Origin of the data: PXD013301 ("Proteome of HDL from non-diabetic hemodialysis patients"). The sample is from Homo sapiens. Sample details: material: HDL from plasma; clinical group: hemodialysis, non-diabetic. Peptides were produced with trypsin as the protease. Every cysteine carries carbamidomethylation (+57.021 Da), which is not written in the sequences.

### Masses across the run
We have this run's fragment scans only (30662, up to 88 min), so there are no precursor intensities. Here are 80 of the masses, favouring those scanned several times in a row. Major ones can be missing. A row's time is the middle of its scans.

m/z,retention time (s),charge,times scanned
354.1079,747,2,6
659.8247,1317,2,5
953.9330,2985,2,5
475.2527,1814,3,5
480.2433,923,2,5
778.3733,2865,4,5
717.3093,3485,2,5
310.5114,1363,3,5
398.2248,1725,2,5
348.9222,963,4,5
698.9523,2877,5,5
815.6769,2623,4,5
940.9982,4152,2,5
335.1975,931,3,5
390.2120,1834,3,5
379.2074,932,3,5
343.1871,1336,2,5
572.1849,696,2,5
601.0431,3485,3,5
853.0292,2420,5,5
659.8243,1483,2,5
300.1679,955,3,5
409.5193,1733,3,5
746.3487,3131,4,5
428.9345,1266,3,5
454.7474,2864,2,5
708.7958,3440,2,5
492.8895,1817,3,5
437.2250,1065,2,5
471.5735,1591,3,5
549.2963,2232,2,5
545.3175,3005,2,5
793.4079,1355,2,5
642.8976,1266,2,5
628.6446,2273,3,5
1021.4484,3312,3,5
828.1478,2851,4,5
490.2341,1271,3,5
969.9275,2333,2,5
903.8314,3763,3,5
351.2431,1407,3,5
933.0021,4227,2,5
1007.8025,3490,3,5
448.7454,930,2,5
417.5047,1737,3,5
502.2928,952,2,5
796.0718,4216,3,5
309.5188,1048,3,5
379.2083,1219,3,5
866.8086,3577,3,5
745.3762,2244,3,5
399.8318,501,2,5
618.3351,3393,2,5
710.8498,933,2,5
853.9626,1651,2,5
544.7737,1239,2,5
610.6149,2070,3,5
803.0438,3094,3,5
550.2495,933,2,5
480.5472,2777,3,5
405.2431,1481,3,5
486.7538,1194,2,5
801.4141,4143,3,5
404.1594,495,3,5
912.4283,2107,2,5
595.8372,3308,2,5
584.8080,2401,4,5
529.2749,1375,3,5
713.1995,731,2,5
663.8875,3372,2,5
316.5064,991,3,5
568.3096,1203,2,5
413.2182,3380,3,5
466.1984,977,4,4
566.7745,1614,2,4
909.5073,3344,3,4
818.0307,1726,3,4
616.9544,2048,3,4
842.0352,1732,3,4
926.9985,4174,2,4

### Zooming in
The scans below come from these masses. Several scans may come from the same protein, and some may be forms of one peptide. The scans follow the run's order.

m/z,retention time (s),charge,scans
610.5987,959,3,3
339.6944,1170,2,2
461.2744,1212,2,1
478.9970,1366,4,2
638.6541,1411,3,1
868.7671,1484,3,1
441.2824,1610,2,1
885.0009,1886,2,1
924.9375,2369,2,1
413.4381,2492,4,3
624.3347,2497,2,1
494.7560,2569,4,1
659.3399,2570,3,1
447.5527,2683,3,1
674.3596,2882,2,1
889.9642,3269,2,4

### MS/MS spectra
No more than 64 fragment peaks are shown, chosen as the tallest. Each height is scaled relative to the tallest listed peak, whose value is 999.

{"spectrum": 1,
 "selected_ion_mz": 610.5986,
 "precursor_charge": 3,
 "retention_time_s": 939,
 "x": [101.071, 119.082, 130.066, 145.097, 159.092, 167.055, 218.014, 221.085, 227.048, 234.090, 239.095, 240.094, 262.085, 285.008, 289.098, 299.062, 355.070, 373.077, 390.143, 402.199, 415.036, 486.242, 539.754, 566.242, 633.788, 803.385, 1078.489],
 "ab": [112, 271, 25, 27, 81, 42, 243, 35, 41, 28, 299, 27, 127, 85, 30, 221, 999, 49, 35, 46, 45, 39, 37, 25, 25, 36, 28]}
Peak assignments: -
Leading candidate: no peptide assigned

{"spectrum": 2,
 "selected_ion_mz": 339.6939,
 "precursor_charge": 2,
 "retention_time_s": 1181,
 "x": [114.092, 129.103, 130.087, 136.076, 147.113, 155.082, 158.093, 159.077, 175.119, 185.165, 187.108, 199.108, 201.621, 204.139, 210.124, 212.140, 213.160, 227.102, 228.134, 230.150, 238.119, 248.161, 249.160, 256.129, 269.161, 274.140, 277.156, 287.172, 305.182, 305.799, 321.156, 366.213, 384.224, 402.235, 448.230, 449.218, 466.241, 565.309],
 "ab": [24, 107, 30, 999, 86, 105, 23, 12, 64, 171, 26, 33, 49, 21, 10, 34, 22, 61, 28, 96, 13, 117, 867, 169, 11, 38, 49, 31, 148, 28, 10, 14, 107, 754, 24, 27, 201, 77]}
Peak assignments: -
Leading candidate: no peptide assigned

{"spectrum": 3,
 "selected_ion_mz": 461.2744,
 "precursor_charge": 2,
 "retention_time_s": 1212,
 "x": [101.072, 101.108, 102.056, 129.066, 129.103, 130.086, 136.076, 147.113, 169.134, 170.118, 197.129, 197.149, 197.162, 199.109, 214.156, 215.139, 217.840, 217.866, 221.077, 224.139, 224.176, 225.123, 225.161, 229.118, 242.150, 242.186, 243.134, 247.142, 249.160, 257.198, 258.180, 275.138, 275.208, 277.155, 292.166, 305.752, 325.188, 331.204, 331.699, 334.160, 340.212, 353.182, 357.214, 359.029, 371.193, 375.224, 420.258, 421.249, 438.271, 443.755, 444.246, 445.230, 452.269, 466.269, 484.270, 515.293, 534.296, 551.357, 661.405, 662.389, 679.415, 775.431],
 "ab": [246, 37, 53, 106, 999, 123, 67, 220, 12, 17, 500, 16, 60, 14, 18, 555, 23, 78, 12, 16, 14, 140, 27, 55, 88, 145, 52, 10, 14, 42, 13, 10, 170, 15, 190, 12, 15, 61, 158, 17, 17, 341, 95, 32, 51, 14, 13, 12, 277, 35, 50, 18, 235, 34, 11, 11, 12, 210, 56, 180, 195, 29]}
Peak assignments: y1 (147.113), y2 (275.208), y3 (438.271), y4 (551.357), y5 (679.415), y5++ (340.212), b2 (243.134), b3 (371.193), b6 (775.431), y1-H2O (129.103), y1-NH3 (130.086), y2-H2O (257.198), y2-NH3 (258.180), y3-H2O (420.258), y3-NH3 (421.249), y5-NH3 (662.389), y5-NH3++ (331.699), b2-H2O (225.123), b3-H2O (353.182), b4-H2O (466.269), a1 (102.056), a2 (215.139), parent-H2O++ (452.269), int IQ-CO (214.156), int IQ (242.150), int IY-CO (249.160), int IY (277.155), int YK (292.166), Imm-Q (101.072), Imm-K (101.108), Imm-Y (136.076)
Leading candidate: EIQIYKK, probability 0.80; none of these, probability 0.20

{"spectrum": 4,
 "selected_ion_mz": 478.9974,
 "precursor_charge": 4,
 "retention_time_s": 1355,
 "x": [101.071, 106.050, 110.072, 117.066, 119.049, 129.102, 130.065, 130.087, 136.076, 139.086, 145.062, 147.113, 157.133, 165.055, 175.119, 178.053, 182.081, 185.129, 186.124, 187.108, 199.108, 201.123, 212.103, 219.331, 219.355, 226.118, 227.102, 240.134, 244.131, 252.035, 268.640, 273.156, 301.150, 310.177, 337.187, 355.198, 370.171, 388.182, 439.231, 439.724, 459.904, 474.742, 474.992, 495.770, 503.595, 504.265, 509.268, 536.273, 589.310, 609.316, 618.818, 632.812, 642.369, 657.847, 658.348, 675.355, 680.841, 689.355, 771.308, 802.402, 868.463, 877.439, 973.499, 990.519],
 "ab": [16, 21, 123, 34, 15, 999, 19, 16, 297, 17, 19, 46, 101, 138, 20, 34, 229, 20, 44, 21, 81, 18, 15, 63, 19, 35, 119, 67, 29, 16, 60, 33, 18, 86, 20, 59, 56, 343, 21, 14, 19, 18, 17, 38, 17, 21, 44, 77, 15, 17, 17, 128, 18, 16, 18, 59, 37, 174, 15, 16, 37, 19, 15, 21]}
Peak assignments: y1 (182.081), y2 (310.177), y4 (536.273), y4++ (268.640), y11++ (657.847), y13+++ (509.268), y16+++ (609.316), b2 (145.062), b3 (273.156), b4 (388.182), b12++ (632.812), b13++ (689.355), b13+++ (459.904), b15++ (802.402), b4-H2O (370.171), b13-NH3++ (680.841), a2 (117.066), parent-NH3++++ (474.742), int GK (186.124), int PE-CO (199.108), int PN (212.103), int PAG (226.118), int PE (227.102), int KD (244.131), int GKD (301.150), int PEK-H2O (337.187), int PEK (355.198), Imm-H (110.072), Imm-Y (136.076), parent-NH3++++ iso1 (474.992), y11++ iso1 (658.348)
Leading candidate: SGKDPNHFRPAGLPEKY, probability 0.99
From: Serum amyloid A-1 protein (SAA1, P0DJI8)

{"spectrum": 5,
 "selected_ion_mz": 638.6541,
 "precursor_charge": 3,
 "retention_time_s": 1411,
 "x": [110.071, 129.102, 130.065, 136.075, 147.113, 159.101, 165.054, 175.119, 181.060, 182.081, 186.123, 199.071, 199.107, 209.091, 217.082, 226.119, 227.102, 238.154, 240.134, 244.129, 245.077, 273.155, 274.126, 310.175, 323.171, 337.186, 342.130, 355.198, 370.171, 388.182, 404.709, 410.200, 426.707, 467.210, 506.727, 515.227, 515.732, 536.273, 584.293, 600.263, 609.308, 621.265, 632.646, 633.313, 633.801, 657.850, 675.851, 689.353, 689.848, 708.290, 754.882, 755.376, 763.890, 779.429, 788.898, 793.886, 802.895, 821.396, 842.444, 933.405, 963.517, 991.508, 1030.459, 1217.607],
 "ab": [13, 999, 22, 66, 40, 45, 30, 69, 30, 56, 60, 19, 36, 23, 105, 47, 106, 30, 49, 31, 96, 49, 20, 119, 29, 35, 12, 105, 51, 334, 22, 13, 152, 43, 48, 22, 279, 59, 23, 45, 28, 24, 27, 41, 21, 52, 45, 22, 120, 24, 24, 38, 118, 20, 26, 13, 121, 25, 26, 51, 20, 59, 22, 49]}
Against scan 4, the neutral mass is about 0.98 Da heavier. Recurring here: that scan's b3, b4, y1, y2, y4 and y11++. Moved by the same mass, divided by the ion's charge: that scan's b13++ to 689.848, b15++ to 802.895.
Peak assignments: y1 (182.081), y2 (310.175), y4 (536.273), y11++ (657.850), y13++ (763.890), y14++ (821.396), b3 (273.155), b4 (388.182), b6 (600.263), b13++ (689.848), b15++ (802.895), y6-NH3 (689.353), y13-H2O++ (754.882), y13-NH3++ (755.376), b4-H2O (370.171), b15-H2O++ (793.886), parent-H2O+++ (632.646), int PAG (226.119), int PEK-H2O (337.186), int PEK (355.198), Imm-H (110.071), Imm-Y (136.075)
Leading candidate: SGKDPN[Deamidated]HFRPAGLPEKY, probability 0.90
From: Serum amyloid A-1 protein (SAA1, P0DJI8)

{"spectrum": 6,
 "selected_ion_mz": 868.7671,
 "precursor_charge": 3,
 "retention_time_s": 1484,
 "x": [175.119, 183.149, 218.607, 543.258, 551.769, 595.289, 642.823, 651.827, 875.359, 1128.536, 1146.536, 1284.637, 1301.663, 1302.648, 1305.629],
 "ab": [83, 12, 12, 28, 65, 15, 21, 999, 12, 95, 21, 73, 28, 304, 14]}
Peak assignments: -
Leading candidate: unidentified

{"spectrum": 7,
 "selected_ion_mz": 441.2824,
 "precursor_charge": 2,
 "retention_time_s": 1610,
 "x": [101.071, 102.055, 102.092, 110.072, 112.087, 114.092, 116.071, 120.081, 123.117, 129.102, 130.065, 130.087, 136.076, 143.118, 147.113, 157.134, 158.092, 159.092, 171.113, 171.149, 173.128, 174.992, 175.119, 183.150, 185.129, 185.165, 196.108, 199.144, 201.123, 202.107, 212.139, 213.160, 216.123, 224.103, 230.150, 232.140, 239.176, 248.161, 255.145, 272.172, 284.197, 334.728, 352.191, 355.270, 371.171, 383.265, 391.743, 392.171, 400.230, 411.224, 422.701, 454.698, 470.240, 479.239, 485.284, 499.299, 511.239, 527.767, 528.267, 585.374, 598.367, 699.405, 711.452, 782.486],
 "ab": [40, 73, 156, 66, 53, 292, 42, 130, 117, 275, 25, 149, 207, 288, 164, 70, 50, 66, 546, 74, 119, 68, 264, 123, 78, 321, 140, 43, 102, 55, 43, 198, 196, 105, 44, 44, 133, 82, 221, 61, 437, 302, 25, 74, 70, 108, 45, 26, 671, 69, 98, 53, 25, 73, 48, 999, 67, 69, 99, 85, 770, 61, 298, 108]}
Peak assignments: y1 (175.119), y2 (272.172), y4 (400.230), y5 (499.299), y6 (598.367), y7 (711.452), y8 (782.486), y8++ (391.743), b2 (171.113), b3 (284.197), b4 (383.265), y1-NH3 (158.092), y2-NH3 (255.145), a2 (143.118), a4 (355.270), int AI-CO (157.134), int VV-CO (171.149), int AI (185.129), int IV-CO (185.165), int VV (199.144), int IV (213.160), Imm-R-NH3 (112.087)
Leading candidate: VAIVVGAPR, probability 0.99
From: Integrin alpha-IIb (ITGA2B, P08514)

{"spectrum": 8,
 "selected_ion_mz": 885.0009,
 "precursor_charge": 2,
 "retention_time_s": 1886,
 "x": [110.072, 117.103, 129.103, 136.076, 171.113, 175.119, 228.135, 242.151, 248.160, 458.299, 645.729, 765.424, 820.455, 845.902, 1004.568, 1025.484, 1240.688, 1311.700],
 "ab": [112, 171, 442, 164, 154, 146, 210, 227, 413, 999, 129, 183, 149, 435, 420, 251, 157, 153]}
Peak assignments: y2 (248.160), y4 (458.299), y8 (820.455), y10 (1004.568), b2 (171.113), b3 (242.151), b8 (765.424), b13 (1240.688), b14 (1311.700), y1-H2O (129.103), Imm-H (110.072), Imm-Y (136.076)
Leading candidate: VAAVSTHVALGAYAPLTK, probability 0.90
From: Indian hedgehog protein (IHH, Q14623)

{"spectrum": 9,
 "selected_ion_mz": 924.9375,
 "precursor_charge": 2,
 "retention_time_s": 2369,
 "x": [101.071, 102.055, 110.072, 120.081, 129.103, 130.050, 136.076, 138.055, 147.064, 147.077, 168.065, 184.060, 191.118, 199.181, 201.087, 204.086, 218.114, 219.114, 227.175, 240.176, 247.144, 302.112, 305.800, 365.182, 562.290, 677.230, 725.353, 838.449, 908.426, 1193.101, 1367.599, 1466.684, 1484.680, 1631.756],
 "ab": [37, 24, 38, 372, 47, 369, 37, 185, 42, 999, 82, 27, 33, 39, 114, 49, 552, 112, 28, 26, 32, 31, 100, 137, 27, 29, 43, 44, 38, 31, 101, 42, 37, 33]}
Peak assignments: y1 (147.077), y2 (218.114), y3 (365.182), b5 (562.290), b6 (725.353), b7 (838.449), b13 (1484.680), b14 (1631.756), y1-NH3 (130.050), y2-NH3 (201.087), b12-H2O (1367.599), b13-H2O (1466.684), int FA-CO (191.118), int FA (219.114), int VF (247.144), Imm-Q (101.071), Imm-E (102.055), Imm-H (110.072), Imm-F (120.081), Imm-Y (136.076)
Leading candidate: LPHVDYIEEDSSVFAQ, probability 0.90
From: Proprotein convertase subtilisin/kexin type 9 (PCSK9, Q8NBP7)

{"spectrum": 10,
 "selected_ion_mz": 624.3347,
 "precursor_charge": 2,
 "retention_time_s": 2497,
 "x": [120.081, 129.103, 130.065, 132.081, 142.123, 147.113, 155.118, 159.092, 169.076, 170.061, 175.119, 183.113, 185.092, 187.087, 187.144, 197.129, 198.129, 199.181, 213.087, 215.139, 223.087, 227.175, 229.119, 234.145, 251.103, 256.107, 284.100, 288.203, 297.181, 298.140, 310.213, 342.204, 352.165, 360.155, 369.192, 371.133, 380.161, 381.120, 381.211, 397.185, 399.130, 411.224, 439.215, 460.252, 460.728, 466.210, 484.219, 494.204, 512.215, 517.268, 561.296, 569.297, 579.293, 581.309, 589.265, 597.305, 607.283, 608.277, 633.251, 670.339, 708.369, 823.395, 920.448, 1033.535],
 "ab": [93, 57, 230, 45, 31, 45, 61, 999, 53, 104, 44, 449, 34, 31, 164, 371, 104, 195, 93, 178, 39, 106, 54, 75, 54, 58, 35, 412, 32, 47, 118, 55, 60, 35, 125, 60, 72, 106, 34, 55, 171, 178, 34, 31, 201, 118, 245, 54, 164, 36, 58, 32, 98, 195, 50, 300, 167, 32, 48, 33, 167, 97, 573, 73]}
Peak assignments: y1 (175.119), y2 (288.203), y4 (460.252), y5 (561.296), y6 (708.369), y7 (823.395), y8 (920.448), y8++ (460.728), y9 (1033.535), y9++ (517.268), b2 (215.139), b2-H2O (197.129), b3-H2O (310.213), a2 (187.144), int PDF (360.155), int PDFTGD (633.251), Imm-F (120.081)
Leading candidate: ITLPDFTGDLR, probability 0.99
From: Lipopolysaccharide-binding protein (LBP, P18428)

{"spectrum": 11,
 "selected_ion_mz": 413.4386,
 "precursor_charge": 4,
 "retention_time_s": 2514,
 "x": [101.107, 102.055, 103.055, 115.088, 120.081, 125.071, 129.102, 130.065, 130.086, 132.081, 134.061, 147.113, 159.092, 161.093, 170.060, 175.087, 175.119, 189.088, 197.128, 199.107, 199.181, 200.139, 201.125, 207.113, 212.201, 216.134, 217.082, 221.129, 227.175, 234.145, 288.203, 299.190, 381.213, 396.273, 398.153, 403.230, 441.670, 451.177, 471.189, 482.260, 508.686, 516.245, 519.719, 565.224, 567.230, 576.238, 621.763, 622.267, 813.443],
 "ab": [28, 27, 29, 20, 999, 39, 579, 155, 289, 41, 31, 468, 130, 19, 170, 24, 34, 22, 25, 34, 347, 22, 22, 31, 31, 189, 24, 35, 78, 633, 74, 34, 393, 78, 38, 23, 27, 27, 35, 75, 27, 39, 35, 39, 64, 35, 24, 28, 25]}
Peak assignments: y1 (147.113), y2 (234.145), y3++ (161.093), b2 (216.134), b11++ (621.763), y1-H2O (129.102), y1-NH3 (130.086), b2-NH3 (199.107), a1 (101.107), b11++ iso1 (622.267)
Leading candidate: KSSYM[Oxidation]QDSAIDSSSK isolated at M+1, probability 0.30; none of these, probability 0.70
From: Tyrosine-protein phosphatase non-receptor type 13 (PTPN13, Q12923), if the peptide is right

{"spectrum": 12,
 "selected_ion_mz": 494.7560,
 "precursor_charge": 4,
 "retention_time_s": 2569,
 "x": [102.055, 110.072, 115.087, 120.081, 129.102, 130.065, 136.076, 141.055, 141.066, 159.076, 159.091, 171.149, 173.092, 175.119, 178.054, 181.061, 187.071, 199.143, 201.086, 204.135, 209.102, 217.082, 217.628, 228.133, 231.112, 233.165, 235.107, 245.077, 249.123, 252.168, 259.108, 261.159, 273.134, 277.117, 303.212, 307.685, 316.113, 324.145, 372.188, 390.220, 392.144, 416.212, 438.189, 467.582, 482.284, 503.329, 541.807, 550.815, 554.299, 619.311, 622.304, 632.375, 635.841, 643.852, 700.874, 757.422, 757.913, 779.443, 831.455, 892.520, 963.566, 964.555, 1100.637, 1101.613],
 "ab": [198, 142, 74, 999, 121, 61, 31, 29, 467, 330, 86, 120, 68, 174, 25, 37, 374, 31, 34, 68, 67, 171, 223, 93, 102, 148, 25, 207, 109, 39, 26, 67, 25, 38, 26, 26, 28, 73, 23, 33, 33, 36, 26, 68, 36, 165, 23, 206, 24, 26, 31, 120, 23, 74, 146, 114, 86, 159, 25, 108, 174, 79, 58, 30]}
Peak assignments: y1 (175.119), y2 (303.212), y4 (503.329), y4++ (252.168), y5 (632.375), y6 (779.443), y6++ (390.220), y7 (892.520), y8 (963.566), y8++ (482.284), y9 (1100.637), y9++ (550.815), y10++ (643.852), y11++ (700.874), y11+++ (467.582), y12++ (757.422), y13+++ (554.299), b2 (187.071), b3 (316.113), y5-H2O++ (307.685), y9-H2O++ (541.807), a2 (159.076), int HA (209.102), int ES (217.082), int LN (228.133), int FL-CO (233.165), int DE (245.077), int EF-CO (249.123), int EF-H2O (259.108), int FL (261.159), int EF (277.117), int WH (324.145), int DEF (392.144), int NWH (438.189), Imm-E (102.055), Imm-H (110.072), Imm-F (120.081), Imm-W (159.091)
Leading candidate: ADEFLNWHALFESIKR, probability 0.99
From: Keratinocyte differentiation-associated protein (KRTDAP, P60985) (or a close relative)

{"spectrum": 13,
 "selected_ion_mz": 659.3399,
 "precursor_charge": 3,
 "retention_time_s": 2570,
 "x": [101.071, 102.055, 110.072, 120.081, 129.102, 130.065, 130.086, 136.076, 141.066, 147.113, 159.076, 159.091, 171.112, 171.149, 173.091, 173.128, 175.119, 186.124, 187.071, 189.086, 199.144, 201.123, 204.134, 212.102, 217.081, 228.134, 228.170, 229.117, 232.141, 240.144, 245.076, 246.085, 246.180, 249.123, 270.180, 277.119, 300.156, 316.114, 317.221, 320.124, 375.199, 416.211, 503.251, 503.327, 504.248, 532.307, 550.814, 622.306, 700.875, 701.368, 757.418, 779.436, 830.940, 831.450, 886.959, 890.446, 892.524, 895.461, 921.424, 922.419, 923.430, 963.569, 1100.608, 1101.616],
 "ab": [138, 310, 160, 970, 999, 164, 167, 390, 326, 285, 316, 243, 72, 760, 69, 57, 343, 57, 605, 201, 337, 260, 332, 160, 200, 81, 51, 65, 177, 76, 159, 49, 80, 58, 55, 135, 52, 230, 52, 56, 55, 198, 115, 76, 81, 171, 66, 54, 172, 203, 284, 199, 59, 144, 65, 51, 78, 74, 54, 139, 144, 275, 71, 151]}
Same neutral mass as scan 12, at another charge and at about the same time. Recurring here: that scan's y1, y4, y6, y7, y8, y9++, y11++ and y12++.
Peak assignments: y1 (175.119), y4 (503.327), y6 (779.436), y7 (892.524), y8 (963.569), y9 (1100.608), y9++ (550.814), y11++ (700.875), y12++ (757.418), y13++ (830.940), y14++ (895.461), b2 (187.071), b3 (316.114), y14-NH3++ (886.959), a2 (159.076), int FLN (375.199), int EFLN (504.248), Imm-E (102.055), Imm-H (110.072), Imm-F (120.081), Imm-W (159.091)
Leading candidate: ADEFLNWHALFESIKR, probability 0.99
From: Keratinocyte differentiation-associated protein (KRTDAP, P60985) (or a close relative)

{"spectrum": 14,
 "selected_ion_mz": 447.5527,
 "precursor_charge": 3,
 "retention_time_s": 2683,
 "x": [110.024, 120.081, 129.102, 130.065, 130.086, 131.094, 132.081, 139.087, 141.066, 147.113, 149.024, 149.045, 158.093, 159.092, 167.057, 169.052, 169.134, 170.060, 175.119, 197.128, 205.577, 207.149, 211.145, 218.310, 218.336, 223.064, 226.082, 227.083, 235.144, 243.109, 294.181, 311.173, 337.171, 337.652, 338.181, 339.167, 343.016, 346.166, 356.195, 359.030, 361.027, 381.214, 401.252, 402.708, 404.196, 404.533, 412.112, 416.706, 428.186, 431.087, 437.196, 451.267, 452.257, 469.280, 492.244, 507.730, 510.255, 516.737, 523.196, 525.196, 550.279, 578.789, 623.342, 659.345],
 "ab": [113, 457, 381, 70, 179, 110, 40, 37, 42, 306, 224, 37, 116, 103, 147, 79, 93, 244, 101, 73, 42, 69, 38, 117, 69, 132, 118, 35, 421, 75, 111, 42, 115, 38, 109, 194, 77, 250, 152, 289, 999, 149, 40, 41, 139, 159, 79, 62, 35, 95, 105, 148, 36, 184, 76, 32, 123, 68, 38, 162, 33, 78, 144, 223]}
Peak assignments: -
Leading candidate: no reliable match

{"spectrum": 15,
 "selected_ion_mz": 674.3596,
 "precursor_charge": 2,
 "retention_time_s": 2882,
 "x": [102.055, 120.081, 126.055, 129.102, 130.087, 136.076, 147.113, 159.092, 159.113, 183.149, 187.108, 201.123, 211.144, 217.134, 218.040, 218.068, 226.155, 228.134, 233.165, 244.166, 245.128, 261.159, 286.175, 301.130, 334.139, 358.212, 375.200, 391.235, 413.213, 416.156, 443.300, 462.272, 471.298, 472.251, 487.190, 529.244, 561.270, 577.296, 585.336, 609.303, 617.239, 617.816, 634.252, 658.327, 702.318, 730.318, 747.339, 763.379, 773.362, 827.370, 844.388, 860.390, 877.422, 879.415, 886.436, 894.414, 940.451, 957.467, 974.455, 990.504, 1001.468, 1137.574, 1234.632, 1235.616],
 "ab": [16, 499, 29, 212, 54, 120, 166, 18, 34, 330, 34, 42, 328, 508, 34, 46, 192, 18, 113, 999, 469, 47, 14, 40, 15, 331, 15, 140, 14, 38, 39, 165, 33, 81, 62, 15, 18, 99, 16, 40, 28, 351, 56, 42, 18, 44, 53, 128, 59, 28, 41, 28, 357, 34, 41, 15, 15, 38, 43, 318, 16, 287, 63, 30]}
Peak assignments: y1 (147.113), y2 (244.166), y3 (391.235), y4 (462.272), y5 (577.296), y6 (763.379), y7 (877.422), y8 (990.504), y9 (1137.574), y10 (1234.632), y10++ (617.816), b2 (211.144), b3 (358.212), b4 (471.298), b5 (585.336), y1-H2O (129.102), y1-NH3 (130.087), y2-H2O (226.155), y7-NH3 (860.390), y10-NH3++ (609.303), b8-NH3 (940.451), a2 (183.149), a4 (443.300), int PF-CO (217.134), int LN (228.134), int FL-CO (233.165), int PF (245.128), int FL (261.159), int NW (301.130), int DAF (334.139), int FLN (375.200), int NWD (416.156), int NWDA (487.190), int LNWD (529.244), int PFLNWD (773.362), Imm-F (120.081), Imm-W (159.092)
Leading candidate: LPFLNWDAFPK, probability 0.99
From: Keratinocyte differentiation-associated protein (KRTDAP, P60985) (or a close relative)

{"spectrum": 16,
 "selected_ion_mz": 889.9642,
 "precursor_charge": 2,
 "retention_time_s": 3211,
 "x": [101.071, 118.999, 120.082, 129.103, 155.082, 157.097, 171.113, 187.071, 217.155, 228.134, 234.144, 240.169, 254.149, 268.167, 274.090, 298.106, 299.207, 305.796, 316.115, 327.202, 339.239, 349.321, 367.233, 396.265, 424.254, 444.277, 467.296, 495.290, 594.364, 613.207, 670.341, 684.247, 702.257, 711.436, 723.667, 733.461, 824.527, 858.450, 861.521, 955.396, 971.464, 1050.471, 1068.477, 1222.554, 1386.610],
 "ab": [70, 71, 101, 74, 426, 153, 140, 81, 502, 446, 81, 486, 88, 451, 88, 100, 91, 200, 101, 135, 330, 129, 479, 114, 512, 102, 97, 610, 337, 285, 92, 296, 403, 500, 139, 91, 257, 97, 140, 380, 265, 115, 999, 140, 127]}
Peak assignments: y2 (217.155), y5 (444.277), y8 (711.436), y9 (824.527), b2 (187.071), b3 (316.115), b7 (702.257), b10 (955.396), b11 (1068.477), b13 (1222.554), y4-H2O (327.202), b3-H2O (298.106), b6-H2O (613.207), b7-H2O (684.247), b11-H2O (1050.471), int VGA (228.134), int PGV (254.149), int IPG (268.167), int PGVI (367.233), int PGIVG (424.254), int PGIVGA (495.290)
Leading candidate: EGEEADAPGVIPGIVGAVV, probability 0.90
From: CD99 antigen (CD99, P14209)

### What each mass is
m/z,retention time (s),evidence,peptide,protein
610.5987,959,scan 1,unknown,-
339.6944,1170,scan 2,unknown,-
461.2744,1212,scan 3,EIQIYKK (uncertain),-
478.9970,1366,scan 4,SGKDPNHFRPAGLPEKY,SAA1
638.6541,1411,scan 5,SGKDPN[Deamidated]HFRPAGLPEKY,SAA1
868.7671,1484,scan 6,unknown,-
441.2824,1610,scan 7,VAIVVGAPR,ITGA2B
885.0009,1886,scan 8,VAAVSTHVALGAYAPLTK,IHH
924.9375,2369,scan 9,LPHVDYIEEDSSVFAQ,PCSK9
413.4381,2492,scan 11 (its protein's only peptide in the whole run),KSSYM[Oxidation]QDSAIDSSSK isolated at M+1 (only a guess),"PTPN13, if the peptide is right (rests on one peptide)"
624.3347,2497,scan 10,ITLPDFTGDLR,LBP
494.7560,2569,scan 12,ADEFLNWHALFESIKR,KRTDAP (or a close relative)
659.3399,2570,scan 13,ADEFLNWHALFESIKR,KRTDAP (or a close relative)
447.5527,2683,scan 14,unknown,-
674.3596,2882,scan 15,LPFLNWDAFPK,KRTDAP (or a close relative)
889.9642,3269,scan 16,EGEEADAPGVIPGIVGAVV,CD99

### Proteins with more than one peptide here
- Scans 12, 13 and 15: 2 peptides of Keratinocyte differentiation-associated protein (KRTDAP, P60985). These scans cover residues 60-75 and 77-87 of its 99 residues.